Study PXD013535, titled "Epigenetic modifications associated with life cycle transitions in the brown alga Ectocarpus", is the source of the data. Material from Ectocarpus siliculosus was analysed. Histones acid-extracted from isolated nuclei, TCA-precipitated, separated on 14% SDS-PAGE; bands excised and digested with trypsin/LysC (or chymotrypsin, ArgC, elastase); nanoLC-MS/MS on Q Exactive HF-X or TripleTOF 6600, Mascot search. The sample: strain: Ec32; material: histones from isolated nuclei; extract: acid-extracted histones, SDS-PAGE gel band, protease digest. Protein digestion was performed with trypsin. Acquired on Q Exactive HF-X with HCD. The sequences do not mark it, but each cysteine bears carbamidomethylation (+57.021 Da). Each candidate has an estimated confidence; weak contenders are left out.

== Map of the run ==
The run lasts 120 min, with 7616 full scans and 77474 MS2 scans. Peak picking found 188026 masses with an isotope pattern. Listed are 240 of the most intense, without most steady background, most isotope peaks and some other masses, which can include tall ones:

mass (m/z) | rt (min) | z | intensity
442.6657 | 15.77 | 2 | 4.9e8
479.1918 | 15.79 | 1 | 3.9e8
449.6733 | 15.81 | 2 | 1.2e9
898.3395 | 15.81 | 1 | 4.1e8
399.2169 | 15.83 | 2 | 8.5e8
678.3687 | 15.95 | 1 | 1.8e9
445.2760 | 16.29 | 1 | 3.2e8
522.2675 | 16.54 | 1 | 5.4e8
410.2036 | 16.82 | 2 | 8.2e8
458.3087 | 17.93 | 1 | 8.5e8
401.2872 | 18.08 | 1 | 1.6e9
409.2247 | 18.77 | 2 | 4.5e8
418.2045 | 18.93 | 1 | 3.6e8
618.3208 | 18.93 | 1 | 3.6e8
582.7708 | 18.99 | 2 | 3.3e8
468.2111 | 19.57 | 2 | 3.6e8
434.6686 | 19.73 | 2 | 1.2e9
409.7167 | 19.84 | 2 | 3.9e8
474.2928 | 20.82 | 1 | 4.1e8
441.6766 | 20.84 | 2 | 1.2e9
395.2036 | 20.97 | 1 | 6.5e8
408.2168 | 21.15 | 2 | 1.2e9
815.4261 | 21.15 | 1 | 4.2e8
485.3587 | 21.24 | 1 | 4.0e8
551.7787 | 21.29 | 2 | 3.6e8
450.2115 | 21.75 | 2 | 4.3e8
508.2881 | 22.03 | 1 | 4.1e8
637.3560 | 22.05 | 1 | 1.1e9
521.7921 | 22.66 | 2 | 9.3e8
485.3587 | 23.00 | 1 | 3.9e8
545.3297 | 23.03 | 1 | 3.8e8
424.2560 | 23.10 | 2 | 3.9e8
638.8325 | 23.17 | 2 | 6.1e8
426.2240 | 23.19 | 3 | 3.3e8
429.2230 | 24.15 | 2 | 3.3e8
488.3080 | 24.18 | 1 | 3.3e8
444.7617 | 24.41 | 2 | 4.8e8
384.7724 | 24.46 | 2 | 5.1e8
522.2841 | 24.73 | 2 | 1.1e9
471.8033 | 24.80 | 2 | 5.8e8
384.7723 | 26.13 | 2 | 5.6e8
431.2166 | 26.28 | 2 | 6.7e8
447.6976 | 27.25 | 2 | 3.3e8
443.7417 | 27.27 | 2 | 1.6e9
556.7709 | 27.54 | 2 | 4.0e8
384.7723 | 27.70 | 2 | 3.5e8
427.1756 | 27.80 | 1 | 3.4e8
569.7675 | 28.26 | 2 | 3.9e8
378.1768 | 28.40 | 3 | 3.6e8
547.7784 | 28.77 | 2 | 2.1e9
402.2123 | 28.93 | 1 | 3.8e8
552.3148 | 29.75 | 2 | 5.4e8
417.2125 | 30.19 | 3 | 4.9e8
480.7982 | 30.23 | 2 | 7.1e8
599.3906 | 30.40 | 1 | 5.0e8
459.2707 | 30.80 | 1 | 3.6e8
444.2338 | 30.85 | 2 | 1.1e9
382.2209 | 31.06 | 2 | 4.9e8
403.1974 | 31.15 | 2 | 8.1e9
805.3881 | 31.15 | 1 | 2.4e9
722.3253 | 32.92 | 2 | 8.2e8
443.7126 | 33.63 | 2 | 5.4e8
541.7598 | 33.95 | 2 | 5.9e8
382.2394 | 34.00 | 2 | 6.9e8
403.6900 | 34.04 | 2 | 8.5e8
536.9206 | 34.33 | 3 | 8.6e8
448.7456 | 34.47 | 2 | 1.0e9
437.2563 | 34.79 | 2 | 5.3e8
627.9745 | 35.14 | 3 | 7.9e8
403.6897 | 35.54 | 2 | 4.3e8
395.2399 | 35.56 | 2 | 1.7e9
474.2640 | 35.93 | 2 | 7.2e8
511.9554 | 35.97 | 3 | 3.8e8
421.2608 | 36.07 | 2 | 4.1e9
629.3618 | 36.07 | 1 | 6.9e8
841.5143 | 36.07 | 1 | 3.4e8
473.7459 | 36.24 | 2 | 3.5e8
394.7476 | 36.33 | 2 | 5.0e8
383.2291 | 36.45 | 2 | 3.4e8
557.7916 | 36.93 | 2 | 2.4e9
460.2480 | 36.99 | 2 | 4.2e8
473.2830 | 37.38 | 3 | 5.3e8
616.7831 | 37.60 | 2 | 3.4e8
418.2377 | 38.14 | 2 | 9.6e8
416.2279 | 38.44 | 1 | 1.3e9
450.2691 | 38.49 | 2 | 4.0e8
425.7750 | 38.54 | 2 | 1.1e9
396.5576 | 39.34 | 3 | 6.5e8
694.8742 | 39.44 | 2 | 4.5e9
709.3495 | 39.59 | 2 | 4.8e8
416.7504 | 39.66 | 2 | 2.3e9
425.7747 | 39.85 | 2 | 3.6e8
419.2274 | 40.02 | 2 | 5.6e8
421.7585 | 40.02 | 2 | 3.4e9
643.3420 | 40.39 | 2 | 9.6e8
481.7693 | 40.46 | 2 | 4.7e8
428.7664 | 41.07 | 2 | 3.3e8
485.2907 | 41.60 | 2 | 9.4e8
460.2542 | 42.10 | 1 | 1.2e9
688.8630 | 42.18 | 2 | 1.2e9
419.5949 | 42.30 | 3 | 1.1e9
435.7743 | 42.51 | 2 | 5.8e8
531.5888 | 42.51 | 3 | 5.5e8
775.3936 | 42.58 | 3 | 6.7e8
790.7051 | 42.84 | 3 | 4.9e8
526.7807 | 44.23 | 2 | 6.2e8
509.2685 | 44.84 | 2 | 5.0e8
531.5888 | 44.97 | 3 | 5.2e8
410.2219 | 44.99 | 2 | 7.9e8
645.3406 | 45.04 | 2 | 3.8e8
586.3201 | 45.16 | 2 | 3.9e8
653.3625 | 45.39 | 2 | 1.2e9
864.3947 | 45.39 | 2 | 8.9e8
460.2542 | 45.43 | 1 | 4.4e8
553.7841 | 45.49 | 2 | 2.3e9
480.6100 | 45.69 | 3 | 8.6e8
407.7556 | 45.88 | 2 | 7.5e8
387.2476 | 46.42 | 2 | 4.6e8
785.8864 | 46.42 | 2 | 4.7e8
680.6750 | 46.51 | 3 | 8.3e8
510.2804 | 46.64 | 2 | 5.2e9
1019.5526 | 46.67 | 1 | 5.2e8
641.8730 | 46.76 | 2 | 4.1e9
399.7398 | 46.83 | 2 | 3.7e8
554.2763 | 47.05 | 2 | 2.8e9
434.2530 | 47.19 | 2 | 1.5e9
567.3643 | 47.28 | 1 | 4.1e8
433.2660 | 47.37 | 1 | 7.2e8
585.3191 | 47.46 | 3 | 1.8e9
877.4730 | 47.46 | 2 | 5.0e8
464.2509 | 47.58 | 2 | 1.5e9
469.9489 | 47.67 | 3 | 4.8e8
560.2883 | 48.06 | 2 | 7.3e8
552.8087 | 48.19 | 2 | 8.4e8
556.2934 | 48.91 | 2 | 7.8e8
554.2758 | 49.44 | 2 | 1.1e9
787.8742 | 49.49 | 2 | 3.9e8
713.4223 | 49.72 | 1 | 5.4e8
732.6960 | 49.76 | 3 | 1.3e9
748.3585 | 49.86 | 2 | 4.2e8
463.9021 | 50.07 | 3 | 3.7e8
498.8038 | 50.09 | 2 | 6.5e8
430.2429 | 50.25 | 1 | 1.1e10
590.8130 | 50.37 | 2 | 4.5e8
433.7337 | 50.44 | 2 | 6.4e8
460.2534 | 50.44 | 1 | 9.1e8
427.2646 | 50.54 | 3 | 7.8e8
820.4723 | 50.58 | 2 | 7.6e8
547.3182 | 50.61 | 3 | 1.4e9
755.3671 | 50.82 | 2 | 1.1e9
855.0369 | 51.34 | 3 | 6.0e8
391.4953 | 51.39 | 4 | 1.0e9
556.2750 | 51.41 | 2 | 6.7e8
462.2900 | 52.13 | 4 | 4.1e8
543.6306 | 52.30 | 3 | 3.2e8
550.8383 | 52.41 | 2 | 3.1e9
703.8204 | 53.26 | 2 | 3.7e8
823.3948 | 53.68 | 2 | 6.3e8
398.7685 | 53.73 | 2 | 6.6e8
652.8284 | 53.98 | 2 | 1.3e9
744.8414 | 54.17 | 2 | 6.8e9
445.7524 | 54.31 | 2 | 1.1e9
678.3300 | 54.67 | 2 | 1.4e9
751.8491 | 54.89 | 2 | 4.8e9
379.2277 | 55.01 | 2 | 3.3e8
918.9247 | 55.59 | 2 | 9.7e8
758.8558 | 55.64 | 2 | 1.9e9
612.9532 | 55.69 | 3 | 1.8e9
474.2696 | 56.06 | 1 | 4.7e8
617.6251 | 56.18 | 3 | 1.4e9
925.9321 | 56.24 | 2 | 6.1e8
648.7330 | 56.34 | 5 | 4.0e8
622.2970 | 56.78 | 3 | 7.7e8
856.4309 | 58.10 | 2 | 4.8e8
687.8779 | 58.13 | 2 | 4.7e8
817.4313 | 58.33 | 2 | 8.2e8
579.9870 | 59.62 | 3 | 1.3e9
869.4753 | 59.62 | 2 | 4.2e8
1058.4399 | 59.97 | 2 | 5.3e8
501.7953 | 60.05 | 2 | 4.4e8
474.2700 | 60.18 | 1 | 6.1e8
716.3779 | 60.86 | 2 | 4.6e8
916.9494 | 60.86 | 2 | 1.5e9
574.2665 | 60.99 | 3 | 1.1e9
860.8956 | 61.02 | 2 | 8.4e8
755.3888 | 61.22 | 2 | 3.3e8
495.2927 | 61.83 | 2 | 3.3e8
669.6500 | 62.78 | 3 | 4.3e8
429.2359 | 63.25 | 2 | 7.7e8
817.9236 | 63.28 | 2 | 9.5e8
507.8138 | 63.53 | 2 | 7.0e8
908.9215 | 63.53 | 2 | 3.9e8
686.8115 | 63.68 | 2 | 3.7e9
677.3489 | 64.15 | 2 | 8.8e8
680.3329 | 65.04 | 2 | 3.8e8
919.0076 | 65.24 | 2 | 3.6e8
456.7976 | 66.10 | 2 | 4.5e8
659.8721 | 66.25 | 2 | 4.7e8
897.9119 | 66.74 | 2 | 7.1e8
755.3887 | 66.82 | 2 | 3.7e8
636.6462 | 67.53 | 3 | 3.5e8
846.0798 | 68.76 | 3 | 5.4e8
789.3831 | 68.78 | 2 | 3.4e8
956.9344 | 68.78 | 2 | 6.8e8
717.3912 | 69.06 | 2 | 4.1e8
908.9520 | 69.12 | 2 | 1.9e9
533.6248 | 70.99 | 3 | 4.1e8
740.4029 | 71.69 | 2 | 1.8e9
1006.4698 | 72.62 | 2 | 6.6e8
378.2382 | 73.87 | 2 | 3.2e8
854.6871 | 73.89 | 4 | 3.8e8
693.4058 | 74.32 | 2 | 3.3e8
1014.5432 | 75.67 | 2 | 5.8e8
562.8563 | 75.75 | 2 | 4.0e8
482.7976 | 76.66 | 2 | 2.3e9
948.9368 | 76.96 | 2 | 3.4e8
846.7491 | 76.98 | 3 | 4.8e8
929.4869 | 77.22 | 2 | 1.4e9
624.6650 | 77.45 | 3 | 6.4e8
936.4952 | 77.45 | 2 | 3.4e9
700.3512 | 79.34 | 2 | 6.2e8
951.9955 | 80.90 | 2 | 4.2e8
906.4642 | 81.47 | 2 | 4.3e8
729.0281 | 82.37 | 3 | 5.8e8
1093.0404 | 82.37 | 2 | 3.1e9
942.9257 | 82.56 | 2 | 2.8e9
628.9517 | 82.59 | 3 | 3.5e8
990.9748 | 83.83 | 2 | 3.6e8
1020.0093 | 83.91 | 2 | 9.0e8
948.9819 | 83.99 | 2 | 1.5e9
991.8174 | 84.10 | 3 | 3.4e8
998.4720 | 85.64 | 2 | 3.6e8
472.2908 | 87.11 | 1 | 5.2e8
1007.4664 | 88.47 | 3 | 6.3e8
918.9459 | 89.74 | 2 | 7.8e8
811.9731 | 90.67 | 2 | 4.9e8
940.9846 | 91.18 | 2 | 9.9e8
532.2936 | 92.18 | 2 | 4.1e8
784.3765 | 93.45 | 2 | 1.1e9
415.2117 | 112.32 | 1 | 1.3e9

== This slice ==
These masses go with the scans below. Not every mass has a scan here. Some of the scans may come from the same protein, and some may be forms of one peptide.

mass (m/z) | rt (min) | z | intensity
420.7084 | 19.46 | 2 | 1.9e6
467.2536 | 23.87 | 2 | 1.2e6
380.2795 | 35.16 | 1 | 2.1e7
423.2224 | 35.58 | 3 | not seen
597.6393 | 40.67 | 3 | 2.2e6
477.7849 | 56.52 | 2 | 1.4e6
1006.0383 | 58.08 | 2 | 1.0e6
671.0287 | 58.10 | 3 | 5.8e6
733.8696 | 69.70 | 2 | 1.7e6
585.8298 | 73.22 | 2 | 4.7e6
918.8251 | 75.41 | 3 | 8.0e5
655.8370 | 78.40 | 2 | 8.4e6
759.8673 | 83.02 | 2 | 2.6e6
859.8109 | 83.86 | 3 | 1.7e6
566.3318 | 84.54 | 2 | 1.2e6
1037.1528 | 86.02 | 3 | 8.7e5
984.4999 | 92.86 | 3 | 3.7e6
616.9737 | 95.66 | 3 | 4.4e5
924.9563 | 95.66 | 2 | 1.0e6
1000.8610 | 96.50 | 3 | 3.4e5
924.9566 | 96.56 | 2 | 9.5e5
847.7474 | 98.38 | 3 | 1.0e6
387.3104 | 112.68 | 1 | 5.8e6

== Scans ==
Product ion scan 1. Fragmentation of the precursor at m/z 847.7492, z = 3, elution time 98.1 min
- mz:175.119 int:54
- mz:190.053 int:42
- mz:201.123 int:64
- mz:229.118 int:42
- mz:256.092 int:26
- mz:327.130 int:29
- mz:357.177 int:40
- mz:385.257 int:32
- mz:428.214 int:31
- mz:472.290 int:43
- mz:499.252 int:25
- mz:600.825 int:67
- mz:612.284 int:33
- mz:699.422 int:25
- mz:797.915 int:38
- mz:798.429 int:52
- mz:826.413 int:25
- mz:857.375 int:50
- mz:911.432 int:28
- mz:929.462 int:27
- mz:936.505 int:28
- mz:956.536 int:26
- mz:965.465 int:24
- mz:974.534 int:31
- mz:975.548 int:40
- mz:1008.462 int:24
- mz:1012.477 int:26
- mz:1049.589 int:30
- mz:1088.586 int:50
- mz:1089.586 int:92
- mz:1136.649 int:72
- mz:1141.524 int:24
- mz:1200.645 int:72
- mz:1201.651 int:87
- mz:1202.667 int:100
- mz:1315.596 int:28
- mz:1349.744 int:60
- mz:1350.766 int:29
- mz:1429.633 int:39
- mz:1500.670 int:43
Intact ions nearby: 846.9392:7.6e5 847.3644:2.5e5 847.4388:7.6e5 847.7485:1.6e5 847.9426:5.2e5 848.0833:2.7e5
Best match: no confident match

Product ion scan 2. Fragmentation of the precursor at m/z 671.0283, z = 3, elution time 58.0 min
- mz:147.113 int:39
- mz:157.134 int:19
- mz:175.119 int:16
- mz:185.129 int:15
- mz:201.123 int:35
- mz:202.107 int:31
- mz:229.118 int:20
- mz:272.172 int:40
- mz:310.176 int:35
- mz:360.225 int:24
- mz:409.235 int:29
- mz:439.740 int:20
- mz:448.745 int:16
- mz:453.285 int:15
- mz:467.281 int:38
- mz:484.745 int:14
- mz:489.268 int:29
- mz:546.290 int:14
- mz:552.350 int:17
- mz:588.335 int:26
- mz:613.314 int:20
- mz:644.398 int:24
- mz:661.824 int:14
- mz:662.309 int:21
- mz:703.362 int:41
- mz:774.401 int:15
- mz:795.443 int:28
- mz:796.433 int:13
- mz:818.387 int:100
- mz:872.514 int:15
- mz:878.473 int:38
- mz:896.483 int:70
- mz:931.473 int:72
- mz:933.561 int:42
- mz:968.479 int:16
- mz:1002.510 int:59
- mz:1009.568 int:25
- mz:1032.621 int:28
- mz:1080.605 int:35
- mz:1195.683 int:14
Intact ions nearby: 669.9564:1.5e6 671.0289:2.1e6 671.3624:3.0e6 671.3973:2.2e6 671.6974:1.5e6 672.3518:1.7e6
Best match: KPAGVVGGETLALDDVENVK
Match probability: 99%
Matched peaks: y7 818.387 | y8 931.473 | b10 896.483 | y9 1002.510 | y6 703.362 | y1 147.113 | b10-H2O 878.473 | b12 1080.605 | internal LD-CO 201.123 | y4 489.268 | b9 795.443 | y5 588.335 | b11 1009.568 | y3 360.225 | b10-H2O++ 439.740 | internal LD 229.118 | internal LA-CO 157.134 | b6 552.350 | b10++ 448.745 | b5 453.285 | internal LA 185.129

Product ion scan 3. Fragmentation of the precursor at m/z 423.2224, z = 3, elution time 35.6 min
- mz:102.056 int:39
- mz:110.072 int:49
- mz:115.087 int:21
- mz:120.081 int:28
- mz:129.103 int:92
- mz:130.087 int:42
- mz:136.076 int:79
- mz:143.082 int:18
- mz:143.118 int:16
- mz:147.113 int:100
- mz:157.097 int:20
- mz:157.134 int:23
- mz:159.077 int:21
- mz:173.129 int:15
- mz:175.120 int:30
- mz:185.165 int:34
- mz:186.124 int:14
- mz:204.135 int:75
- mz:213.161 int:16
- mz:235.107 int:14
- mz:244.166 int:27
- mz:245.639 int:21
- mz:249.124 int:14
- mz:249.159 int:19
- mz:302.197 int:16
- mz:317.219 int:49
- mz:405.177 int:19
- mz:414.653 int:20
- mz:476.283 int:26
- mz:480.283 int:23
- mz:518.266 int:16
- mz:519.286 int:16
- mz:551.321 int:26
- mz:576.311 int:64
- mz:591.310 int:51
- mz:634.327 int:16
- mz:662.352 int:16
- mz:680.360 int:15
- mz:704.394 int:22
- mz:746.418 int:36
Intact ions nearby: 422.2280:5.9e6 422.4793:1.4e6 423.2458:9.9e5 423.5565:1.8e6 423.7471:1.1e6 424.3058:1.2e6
Best match: unassigned

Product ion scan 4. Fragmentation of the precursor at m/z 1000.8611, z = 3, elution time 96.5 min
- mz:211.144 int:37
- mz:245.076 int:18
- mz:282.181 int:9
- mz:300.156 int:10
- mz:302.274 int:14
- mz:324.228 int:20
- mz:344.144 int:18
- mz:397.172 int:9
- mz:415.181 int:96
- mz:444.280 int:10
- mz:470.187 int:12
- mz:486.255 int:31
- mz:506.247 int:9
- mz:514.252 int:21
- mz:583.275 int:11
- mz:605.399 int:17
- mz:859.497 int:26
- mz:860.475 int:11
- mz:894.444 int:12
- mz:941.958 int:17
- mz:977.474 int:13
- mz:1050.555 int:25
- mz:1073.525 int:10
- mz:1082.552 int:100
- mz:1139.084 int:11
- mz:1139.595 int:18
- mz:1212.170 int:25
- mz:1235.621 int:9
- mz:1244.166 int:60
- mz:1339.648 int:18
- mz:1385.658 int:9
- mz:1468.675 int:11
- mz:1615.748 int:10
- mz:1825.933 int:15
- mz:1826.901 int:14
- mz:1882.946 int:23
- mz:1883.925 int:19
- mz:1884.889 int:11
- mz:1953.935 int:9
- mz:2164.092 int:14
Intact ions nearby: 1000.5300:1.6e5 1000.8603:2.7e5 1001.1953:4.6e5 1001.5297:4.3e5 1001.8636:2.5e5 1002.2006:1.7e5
Best match: AVEDVPLLPLAGPLFEGM(ox)EFPTGEVTKK
Match probability: 90%
Matched peaks: y20++ 1082.552 | b4 415.181 | y23++ 1244.166 | internal PL 211.144 | a5 486.255 | y8 859.497 | y20-CH4SO++ 1050.555 | y17 1882.946 | b5 514.252 | internal PLL 324.228 | internal VED 344.144 | internal ED 245.076 | y21++ 13C 1139.595 | y12 1339.648 | y17++ 941.958 | internal PLLPLA 605.399 | y16 1825.933 | y20 2164.092 | y18++ 977.474 | y13 1468.675 | y21++ 1139.084 | b3 300.156 | y14 1615.748 | y18 1953.935 | internal PLA 282.181 | b4-H2O 397.172

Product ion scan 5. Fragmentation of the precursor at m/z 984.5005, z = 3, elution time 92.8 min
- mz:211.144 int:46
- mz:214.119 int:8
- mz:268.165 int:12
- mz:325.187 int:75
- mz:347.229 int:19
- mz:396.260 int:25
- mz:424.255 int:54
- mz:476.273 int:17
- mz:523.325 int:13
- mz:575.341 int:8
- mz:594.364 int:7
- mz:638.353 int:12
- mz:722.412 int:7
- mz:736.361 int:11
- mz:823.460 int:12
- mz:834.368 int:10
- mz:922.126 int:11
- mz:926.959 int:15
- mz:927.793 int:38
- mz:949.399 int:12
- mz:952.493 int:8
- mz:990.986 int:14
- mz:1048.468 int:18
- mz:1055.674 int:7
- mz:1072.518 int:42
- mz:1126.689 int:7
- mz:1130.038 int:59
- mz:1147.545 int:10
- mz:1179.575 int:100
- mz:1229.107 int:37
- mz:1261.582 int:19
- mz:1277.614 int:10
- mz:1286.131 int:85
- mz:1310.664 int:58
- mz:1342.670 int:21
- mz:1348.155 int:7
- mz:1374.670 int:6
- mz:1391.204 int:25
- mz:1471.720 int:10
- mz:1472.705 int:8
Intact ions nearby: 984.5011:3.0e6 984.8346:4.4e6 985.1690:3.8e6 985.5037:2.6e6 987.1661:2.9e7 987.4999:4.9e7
Best match: GIPLNVVDYQGVRDDPNFETFVESLK
Match probability: 99%
Matched peaks: y20++ 1179.575 | y22++ 1286.131 | internal PLN 325.187 | y19++ 1130.038 | y11 1310.664 | internal PLNV 424.255 | internal IP 211.144 | y18++ 1072.518 | y24+++ 927.793 | y21++ 1229.107 | y24++ 1391.204 | y23++ 1342.670 | y3 347.229 | y4 476.273 | b17++ 926.959 | y17++ 990.986 | internal PLNVV 523.325 | b3 268.165 | y7 823.460 | internal PLNVVD 638.353 | y22-NH3++ 1277.614 | internal NV 214.119 | y8 952.493 | y5 575.341 | y6 722.412 | b6 594.364

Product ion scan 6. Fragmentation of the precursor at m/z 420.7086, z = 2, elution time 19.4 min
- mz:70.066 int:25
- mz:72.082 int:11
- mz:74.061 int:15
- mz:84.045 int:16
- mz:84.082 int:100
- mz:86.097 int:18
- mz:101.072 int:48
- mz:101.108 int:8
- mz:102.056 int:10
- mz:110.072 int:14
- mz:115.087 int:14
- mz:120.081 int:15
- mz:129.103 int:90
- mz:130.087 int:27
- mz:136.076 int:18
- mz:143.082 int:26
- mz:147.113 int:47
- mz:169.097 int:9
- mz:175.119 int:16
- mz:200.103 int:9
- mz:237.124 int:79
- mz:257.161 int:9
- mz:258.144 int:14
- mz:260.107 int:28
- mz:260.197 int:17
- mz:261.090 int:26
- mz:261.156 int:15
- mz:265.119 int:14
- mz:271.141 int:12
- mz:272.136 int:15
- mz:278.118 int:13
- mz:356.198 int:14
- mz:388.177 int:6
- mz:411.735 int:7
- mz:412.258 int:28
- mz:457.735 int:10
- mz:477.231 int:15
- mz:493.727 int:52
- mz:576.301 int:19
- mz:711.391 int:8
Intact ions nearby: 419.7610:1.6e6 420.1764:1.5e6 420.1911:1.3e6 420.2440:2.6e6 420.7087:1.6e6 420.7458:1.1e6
Best match: TYVSENK
Match probability: 95%
Matched peaks: K-NH3 immonium 84.082 | y1-H2O 129.103 | a2 237.124 | y1 147.113 | y1-NH3 130.087 | y5 576.301 | Y immonium 136.076 | E-H2O immonium 84.045 | a1 74.061 | y2 261.156 | y4 477.231 | b2 265.119 | V immonium 72.082 | E immonium 102.056 | K immonium 101.108

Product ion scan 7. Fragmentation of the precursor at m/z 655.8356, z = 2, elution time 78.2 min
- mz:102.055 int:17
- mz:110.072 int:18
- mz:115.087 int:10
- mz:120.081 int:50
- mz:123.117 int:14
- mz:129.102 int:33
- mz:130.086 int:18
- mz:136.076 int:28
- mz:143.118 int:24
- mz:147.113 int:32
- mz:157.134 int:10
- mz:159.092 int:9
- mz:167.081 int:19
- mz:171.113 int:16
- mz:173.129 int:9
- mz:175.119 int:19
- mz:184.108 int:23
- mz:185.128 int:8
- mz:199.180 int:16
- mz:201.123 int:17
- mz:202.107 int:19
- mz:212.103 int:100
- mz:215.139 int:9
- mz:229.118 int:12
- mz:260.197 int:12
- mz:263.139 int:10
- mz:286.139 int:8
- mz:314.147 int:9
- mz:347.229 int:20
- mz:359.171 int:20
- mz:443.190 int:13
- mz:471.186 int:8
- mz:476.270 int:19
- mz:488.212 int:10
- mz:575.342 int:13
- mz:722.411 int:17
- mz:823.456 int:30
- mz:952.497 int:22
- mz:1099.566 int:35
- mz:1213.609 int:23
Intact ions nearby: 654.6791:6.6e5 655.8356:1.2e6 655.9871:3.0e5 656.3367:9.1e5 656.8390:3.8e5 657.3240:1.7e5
Relative to scan 5, this peptide measures about 1640.82 Da lighter. Shared peaks include that scan's y3, y4, y5, y6, y7 and y8.
Best match: PNFETFVESLK
Match probability: 99%
Matched peaks: b2 212.103 | F immonium 120.081 | y9 1099.566 | y1-H2O 129.102 | y1 147.113 | y7 823.456 | y10 1213.609 | a2 184.108 | y8 952.497 | y3 347.229 | b3 359.171 | y4 476.270 | y1-NH3 130.086 | y6 722.411 | internal SL 201.123 | E immonium 102.055 | y5 575.342 | internal VE 229.118 | y2 260.197 | b4 488.212 | internal SL-CO 173.129 | b4-NH3 471.186

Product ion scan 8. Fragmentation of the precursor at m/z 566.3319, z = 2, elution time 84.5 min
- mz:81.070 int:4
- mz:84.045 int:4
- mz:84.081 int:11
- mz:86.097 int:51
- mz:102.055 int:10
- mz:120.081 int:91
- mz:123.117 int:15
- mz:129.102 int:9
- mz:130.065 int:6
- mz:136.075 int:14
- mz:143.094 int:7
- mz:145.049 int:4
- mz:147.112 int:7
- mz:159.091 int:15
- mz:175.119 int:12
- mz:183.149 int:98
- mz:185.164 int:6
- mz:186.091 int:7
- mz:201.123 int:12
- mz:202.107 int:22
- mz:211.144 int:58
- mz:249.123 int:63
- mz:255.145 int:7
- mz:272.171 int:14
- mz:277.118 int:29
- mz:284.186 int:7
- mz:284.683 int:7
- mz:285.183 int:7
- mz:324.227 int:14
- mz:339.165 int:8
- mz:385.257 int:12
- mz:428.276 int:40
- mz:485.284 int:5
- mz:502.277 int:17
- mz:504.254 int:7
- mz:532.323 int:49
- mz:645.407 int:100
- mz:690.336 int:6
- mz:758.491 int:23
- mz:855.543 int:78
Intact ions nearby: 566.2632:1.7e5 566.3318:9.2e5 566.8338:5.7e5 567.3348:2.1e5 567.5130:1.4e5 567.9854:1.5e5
Best match: FEPILFLPR
Match probability: 99%
Matched peaks: y5 645.407 | internal PI-CO 183.149 | F immonium 120.081 | y7 855.543 | a2 249.123 | internal PI 211.144 | L/I immonium 86.097 | y4 532.323 | y7++ 428.276 | b2 277.118 | y6 758.491 | internal PIL 324.227 | y2 272.171 | y1 175.119 | y3 385.257 | E immonium 102.055 | y2-NH3 255.145 | E-H2O immonium 84.045

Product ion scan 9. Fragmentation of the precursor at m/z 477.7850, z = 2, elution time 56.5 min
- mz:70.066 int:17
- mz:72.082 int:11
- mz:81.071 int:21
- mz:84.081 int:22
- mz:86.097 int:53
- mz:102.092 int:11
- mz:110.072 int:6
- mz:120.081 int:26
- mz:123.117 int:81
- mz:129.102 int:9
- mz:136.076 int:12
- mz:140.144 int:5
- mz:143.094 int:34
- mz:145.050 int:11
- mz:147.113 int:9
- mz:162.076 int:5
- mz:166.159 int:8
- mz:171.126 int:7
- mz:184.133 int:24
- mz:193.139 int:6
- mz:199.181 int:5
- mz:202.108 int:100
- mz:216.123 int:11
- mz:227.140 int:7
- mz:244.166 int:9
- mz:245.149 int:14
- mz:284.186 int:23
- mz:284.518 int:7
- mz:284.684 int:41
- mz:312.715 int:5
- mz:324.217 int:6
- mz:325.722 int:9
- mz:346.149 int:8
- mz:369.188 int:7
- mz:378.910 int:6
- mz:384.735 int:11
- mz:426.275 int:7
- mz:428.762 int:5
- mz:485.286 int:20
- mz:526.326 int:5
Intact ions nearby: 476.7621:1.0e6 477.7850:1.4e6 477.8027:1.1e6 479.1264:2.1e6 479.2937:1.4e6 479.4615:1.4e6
Best match: AGILDAVAPK
Match probability: 60%
Matched peaks: L/I immonium 86.097 | K-NH3 immonium 84.081 | P immonium 70.066 | V immonium 72.082 | y1-H2O 129.102 | y2 244.166 | y1 147.113 | y2-NH3 227.140

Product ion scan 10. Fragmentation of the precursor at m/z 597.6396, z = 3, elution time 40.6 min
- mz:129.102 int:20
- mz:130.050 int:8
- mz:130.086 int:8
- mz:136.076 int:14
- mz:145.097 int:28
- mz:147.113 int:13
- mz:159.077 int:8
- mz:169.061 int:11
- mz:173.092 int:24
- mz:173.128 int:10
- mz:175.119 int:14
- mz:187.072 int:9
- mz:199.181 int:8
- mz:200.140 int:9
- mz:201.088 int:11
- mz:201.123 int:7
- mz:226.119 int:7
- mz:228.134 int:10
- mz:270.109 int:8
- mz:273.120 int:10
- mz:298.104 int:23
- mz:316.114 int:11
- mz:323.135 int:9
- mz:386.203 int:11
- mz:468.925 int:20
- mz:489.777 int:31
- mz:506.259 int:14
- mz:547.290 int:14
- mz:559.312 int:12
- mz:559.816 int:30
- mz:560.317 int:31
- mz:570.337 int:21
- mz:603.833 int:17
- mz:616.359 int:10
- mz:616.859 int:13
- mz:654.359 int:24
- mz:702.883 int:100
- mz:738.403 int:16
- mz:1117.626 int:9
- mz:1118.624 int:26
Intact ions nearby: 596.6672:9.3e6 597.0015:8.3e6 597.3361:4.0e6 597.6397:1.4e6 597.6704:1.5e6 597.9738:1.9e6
Best match: EGEAPTLDTPSRPPAPR
Match probability: 99%
Matched peaks: y13++ 702.883 | y9++ 489.777 | internal EA-CO 173.092 | y12++ 654.359 | b3-H2O 298.104 | y11++ 603.833 | y14++ 738.403 | y10++ 547.290 | y1 175.119 | internal EA 201.088 | b3 316.114 | b2-H2O 169.061 | b2 187.072 | a2 159.077

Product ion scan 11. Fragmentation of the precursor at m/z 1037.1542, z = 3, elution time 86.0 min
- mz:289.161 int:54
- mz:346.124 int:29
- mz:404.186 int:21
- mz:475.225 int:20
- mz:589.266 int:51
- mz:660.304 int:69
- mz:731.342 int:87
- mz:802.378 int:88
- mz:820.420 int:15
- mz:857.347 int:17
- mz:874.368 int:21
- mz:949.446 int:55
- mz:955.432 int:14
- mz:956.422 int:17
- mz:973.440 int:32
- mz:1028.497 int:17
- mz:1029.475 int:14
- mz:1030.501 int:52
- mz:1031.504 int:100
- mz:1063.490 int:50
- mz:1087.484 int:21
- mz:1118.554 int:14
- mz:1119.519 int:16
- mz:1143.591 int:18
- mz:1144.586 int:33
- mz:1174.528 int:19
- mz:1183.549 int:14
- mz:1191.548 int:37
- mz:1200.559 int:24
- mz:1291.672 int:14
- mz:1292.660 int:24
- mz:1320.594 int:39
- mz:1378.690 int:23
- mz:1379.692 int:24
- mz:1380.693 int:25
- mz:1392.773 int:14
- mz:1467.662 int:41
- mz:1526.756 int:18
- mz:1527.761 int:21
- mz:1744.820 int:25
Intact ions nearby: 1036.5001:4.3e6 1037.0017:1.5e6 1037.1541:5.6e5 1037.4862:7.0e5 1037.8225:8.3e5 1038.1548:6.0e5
Best match: GGGLM(ox)NDGGVVNINAGSLFEQNFAAANADGGR
Match probability: 99%
Matched peaks: y9 802.378 | y8 731.342 | y7 660.304 | y10 949.446 | y3 289.161 | y6 589.266 | y11 1063.490 | y14 1467.662 | y13 1320.594 | y12 1191.548 | b11 973.440 | b13 1200.559 | b12 1087.484 | y4 404.186 | b10 874.368 | y5 475.225 | y12-NH3 1174.528 | b11-NH3 956.422 | b10-NH3 857.347 | y19++ 955.432 | b13-NH3 1183.549

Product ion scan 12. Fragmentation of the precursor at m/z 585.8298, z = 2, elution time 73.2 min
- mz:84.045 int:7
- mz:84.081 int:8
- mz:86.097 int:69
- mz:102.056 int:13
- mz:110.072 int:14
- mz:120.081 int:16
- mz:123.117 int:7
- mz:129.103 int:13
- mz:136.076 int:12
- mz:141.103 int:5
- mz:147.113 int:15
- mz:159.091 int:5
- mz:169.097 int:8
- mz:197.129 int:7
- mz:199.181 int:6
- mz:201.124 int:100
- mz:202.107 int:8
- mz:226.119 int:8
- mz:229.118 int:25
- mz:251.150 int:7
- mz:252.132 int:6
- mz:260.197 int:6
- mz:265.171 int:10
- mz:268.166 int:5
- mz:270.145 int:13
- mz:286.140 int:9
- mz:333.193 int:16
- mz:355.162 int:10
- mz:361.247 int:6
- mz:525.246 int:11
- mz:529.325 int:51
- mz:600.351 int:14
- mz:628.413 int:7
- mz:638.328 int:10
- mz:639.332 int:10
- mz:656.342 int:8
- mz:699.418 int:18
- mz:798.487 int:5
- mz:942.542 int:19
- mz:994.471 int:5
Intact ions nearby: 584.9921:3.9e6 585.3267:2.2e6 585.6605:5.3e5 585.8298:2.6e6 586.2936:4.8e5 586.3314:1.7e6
Best match: DIGSVVAPVWK
Match probability: 99%
Matched peaks: a2 201.124 | L/I immonium 86.097 | b2 229.118 | y9 942.542 | y6 699.418 | y2 333.193 | y1 147.113 | y5 600.351 | y1-H2O 129.103 | b4-H2O 355.162 | b3 286.140 | internal AP 169.097 | K-NH3 immonium 84.081 | internal PV 197.129 | internal VAP 268.166 | y7 798.487 | W immonium 159.091 | internal AP-CO 141.103

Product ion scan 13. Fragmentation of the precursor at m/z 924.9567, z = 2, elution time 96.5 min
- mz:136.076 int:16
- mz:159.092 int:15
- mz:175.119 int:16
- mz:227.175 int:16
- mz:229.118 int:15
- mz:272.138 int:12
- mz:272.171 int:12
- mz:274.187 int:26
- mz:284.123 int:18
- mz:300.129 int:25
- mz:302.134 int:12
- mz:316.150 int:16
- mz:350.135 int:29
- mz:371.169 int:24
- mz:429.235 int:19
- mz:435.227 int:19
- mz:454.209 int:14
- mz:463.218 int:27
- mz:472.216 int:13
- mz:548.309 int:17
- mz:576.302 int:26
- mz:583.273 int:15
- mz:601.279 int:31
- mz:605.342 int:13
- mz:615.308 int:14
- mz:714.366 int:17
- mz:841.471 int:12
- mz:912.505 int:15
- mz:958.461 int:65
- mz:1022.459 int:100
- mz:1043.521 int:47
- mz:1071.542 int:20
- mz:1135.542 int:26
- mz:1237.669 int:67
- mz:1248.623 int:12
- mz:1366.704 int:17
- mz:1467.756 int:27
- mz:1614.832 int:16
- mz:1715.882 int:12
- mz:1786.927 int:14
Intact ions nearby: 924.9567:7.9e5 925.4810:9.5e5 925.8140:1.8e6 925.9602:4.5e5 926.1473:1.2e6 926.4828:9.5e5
Best match: DSVLDALLPYM(ox)PEDVR
Match probability: 90%
Matched peaks: y8 1022.459 | y8-CH4SO 958.461 | b6 601.279 | y2 274.187 | y9 1135.542 | y9-CH4SO 1071.542 | b3-H2O 284.123 | b7 714.366 | Y immonium 136.076 | y1 175.119 | b6-H2O 583.273 | y5 615.308 | y10 1248.623 | b3 302.134

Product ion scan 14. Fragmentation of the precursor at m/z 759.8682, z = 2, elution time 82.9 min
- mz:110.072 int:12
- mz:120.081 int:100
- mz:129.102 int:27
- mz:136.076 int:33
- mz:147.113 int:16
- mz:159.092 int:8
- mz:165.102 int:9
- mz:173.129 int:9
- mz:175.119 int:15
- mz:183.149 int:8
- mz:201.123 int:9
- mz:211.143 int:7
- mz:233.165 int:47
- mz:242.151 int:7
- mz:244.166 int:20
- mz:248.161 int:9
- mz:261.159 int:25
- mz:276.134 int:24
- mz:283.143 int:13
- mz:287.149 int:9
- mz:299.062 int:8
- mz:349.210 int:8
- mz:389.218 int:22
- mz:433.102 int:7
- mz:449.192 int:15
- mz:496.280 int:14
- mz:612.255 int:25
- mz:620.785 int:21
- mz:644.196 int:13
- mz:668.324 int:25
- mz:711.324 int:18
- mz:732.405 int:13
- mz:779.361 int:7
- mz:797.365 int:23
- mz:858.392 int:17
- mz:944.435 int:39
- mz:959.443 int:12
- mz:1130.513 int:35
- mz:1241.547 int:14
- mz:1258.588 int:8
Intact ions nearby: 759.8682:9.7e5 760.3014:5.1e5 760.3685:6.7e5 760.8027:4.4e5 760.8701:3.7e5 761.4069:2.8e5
Best match: IFQWFEGDFTTK
Match probability: 99%
Matched peaks: F immonium 120.081 | a2 233.165 | y8 944.435 | y9 1130.513 | y1-H2O 129.102 | y6 668.324 | b2 261.159 | internal FQ 276.134 | y7 797.365 | b3 389.218 | y10-H2O++ 620.785 | y1 147.113 | y10-NH3 1241.547 | y4 496.280 | y2 248.161 | W immonium 159.092 | y3 349.210 | y10 1258.588 | y7-H2O 779.361

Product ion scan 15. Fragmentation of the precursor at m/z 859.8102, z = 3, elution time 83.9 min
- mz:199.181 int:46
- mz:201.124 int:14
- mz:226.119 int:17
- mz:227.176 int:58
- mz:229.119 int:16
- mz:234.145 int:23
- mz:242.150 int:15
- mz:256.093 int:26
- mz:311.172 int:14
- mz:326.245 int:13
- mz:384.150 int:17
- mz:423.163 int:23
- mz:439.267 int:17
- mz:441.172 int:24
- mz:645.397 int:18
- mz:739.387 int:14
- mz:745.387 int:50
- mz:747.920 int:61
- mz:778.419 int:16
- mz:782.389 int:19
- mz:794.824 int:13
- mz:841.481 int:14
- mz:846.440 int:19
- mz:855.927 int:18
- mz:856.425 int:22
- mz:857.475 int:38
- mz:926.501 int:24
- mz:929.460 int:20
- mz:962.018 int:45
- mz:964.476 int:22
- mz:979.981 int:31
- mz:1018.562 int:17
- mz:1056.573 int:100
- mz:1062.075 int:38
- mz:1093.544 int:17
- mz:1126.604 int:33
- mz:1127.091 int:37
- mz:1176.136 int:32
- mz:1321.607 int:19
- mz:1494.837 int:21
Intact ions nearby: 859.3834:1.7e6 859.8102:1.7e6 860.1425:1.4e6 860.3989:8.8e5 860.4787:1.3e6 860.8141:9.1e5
Best match: LLVESLAELDPVNKPLTPSELSGR
Match probability: 90%
Matched peaks: y10 1056.573 | y14++ 747.920 | b2 227.176 | y7 745.387 | a2 199.181 | y18++ 962.018 | y20++ 1062.075 | y21++ 1126.604 | y22++ 1176.136 | y17++ 926.501 | y14 1494.837 | y8 846.440 | y19++ 1018.562 | internal PVNK 439.267 | internal VE 229.119 | internal PVN 311.172 | internal SL 201.124 | b3 326.245

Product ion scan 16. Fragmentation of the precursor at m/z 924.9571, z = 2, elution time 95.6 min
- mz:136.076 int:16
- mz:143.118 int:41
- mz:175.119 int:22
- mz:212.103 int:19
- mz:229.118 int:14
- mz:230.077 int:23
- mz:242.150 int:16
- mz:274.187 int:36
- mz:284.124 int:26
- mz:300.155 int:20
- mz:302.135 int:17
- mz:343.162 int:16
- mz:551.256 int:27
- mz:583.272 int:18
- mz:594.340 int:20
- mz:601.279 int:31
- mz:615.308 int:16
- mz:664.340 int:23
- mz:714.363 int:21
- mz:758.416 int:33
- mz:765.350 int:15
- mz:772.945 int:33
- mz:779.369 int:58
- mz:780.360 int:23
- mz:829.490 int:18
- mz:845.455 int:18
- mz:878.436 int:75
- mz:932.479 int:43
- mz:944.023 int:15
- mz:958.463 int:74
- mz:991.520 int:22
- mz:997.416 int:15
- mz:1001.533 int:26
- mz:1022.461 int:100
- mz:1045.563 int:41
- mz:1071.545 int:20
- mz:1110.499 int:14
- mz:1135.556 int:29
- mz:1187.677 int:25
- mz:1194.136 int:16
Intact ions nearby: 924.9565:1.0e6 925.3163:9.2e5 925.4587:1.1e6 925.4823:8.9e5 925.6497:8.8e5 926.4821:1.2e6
The same precursor as scan 13. Recurring here: scan 13's b3, b6, b7, y1, y2, y5, y8 and y9.
Best match: DSVLDALLPYM(ox)PEDVR
Match probability: 90%
Matched peaks: y8 1022.461 | y8-CH4SO 958.463 | y2 274.187 | b6 601.279 | y9 1135.556 | b3-H2O 284.124 | y1 175.119 | b7 714.363 | y9-CH4SO 1071.545 | internal LDA 300.155 | b6-H2O 583.272 | b3 302.135 | Y immonium 136.076 | y5 615.308

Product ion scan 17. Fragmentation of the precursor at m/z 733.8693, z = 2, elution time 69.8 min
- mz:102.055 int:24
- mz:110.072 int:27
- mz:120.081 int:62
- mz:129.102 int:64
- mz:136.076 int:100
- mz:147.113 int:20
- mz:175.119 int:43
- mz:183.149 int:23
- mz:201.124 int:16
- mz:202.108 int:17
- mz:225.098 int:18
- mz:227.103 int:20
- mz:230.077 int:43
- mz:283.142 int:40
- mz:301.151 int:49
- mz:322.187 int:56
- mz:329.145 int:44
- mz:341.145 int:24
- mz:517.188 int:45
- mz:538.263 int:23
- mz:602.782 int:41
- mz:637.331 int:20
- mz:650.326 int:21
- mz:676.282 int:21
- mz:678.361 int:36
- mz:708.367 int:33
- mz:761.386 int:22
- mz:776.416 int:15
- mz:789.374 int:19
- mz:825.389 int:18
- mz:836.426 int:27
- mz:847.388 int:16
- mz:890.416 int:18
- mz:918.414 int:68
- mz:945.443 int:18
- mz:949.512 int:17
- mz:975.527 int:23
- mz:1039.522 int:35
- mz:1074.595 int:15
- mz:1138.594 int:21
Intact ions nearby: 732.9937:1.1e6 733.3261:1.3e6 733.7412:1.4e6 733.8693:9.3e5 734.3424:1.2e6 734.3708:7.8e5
Best match: N(deam)GGVVTLM(ox)GPTTFR
Match probability: 98%
Matched peaks: F immonium 120.081 | y2 322.187 | a4 301.151 | b4 329.145 | y1 175.119 | b3 230.077 | y6 678.361 | y9 1039.522 | y9-CH4SO 975.527 | a8 761.386 | y10 1138.594 | b8 789.374 | y7 825.389 | y10-CH4SO 1074.595

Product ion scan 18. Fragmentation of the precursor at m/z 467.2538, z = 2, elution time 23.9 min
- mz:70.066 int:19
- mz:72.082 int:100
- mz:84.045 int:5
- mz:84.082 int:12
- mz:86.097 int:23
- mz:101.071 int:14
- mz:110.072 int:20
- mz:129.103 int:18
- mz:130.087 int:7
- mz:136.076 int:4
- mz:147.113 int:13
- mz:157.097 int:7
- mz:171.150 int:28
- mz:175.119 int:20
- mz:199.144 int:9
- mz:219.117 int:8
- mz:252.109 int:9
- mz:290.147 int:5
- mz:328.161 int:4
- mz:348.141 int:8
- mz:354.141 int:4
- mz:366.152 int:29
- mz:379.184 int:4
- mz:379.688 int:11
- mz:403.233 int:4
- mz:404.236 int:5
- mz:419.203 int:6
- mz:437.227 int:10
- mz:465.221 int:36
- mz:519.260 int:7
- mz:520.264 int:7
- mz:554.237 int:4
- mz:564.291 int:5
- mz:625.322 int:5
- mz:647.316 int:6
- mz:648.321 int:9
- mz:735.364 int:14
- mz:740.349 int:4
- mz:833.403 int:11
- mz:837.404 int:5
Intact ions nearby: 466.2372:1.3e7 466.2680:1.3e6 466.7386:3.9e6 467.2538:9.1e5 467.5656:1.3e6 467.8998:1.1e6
Best match: unidentified

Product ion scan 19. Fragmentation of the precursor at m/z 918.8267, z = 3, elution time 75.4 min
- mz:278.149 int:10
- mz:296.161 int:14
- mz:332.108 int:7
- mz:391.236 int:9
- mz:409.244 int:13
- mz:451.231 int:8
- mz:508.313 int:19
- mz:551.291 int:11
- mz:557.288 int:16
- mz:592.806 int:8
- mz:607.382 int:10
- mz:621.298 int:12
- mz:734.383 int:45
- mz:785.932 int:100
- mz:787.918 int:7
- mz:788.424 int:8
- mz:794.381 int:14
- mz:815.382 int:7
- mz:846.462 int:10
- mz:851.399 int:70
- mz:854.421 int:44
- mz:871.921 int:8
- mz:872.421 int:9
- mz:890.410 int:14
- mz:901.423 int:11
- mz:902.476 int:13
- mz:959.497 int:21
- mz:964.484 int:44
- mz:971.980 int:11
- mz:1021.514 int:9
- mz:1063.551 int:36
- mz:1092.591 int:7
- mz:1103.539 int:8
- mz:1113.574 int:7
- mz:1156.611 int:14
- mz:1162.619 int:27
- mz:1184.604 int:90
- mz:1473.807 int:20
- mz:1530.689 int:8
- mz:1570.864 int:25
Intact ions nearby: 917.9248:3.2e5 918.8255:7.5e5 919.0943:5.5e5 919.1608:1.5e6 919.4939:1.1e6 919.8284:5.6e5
Best match: SGPLHELPAGPGAPPTIVVLGNEGYGVR
Match probability: 90%
Matched peaks: y15++ 785.932 | b13 1184.604 | y8 851.399 | b7 734.383 | y9 964.484 | y10 1063.551 | y11 1162.619 | y15 1570.864 | b10 959.497 | y14 1473.807 | internal PPTIV 508.313 | b12++ 557.288 | y7 794.381 | a13 1156.611 | internal PPT 296.161 | internal PPTI 409.244 | b9 902.476 | b6 621.298 | y5 551.291 | internal PPTIVV 607.382 | internal PPT-H2O 278.149 | b18++ 846.462 | internal PAGPGA 451.231 | b13++ 592.806 | b17-H2O++ 13C 788.424 | b12 1113.574 | b17-H2O++ 787.918

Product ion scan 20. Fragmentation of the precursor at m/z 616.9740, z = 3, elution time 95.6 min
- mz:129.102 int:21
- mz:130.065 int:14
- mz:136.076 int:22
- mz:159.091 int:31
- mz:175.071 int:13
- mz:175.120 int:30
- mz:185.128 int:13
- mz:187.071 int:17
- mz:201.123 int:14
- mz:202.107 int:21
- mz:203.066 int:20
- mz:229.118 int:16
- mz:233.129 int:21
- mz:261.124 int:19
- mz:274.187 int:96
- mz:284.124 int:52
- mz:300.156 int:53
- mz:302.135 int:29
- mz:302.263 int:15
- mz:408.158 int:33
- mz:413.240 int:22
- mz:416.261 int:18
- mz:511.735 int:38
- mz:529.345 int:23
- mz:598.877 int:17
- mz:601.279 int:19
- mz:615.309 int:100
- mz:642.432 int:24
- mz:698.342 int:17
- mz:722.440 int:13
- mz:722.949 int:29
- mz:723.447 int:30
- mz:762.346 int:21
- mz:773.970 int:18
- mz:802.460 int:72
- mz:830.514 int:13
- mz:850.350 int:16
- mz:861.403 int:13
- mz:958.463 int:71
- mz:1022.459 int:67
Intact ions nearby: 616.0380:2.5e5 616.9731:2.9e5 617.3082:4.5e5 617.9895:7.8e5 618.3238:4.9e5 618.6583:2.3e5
Same neutral mass as scan 16, in a different charge state and at about the same time. Shared peaks include that scan's b3, b6, y1, y2, y5 and y8.
Best match: DSVLDALLPYM(ox)PEDVR
Match probability: 99%
Matched peaks: y5 615.309 | y2 274.187 | y8-CH4SO 958.463 | y8 1022.459 | internal LDA 300.156 | b3-H2O 284.124 | y8++ 511.735 | internal PYM(ox) 408.158 | y1 175.120 | b3 302.135 | Y immonium 136.076 | internal LDAL 413.240 | internal PY-CO 233.129 | y6 762.346 | b2 203.066 | b6 601.279 | internal PY 261.124 | y6-CH4SO 698.342 | internal DA 187.071 | internal LD 229.118 | internal LD-CO 201.123 | internal AL 185.128 | a2 175.071

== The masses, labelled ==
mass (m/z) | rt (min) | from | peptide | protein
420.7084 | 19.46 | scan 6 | TYVSENK | DUF547 domain-containing protein (D8LCC9)
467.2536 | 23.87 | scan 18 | unassigned | -
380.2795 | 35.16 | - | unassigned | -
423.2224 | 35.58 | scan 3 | unassigned | -
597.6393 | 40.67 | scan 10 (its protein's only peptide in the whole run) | EGEAPTLDTPSRPPAPR | Uncharacterized protein (D7FM09) (rests on one peptide)
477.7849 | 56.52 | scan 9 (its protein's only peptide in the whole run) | AGILDAVAPK (uncertain) | ABC1 atypical kinase-like domain-containing protein (D8LPN0), if the peptide is right (rests on one peptide)
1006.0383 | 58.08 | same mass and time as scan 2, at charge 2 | KPAGVVGGETLALDDVENVK | DUF547 domain-containing protein (D8LCC9)
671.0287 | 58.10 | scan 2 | KPAGVVGGETLALDDVENVK | DUF547 domain-containing protein (D8LCC9)
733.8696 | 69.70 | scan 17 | N(deam)GGVVTLM(ox)GPTTFR | Polymorphic outer membrane protein (D7FQG1)
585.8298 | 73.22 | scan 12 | DIGSVVAPVWK | DUF547 domain-containing protein (D8LCC9)
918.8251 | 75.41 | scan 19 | SGPLHELPAGPGAPPTIVVLGNEGYGVR | rRNA methyltransferase 1, mitochondrial (D7G0N5)
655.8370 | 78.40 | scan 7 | PNFETFVESLK | DUF547 domain-containing protein (D8LCC9)
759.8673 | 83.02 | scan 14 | IFQWFEGDFTTK | DUF547 domain-containing protein (D8LCC9)
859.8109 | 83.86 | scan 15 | LLVESLAELDPVNKPLTPSELSGR | Possible chaperone (D8LRM1)
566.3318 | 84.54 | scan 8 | FEPILFLPR | rRNA methyltransferase 1, mitochondrial (D7G0N5)
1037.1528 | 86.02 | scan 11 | GGGLM(ox)NDGGVVNINAGSLFEQNFAAANADGGR | Polymorphic outer membrane protein (D7FQG1)
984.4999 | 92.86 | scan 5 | GIPLNVVDYQGVRDDPNFETFVESLK | DUF547 domain-containing protein (D8LCC9)
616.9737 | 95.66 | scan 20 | DSVLDALLPYM(ox)PEDVR | DUF547 domain-containing protein (D8LCC9)
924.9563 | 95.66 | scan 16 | DSVLDALLPYM(ox)PEDVR | DUF547 domain-containing protein (D8LCC9)
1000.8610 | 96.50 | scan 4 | AVEDVPLLPLAGPLFEGM(ox)EFPTGEVTKK | Possible chaperone (D8LRM1)
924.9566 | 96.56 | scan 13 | DSVLDALLPYM(ox)PEDVR | DUF547 domain-containing protein (D8LCC9)
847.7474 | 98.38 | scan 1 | unassigned | -
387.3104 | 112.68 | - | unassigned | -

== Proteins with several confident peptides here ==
- Scans 2, 5, 6, 7, 12, 13, 14, 16 and 20: 7 peptides of DUF547 domain-containing protein (Esi_0100_0095, D8LCC9). These scans cover residues 64-89, 137-167, 237-248 and 252-274 of its 302 residues.
- Scans 4 and 15: 2 peptides of Possible chaperone (Esi_0069_0047, D8LRM1). These scans cover residues 51-74 and 240-267 of its 306 residues.
- Scans 8 and 19: 2 peptides of rRNA methyltransferase 1, mitochondrial (Esi_0414_0006, D7G0N5). These scans cover residues 313-321 and 462-489 of its 550 residues.
- Scans 11 and 17: 2 peptides of Polymorphic outer membrane protein (Esi_0002_0338, D7FQG1). These scans cover residues 68-99 and 107-120 of its 172 residues.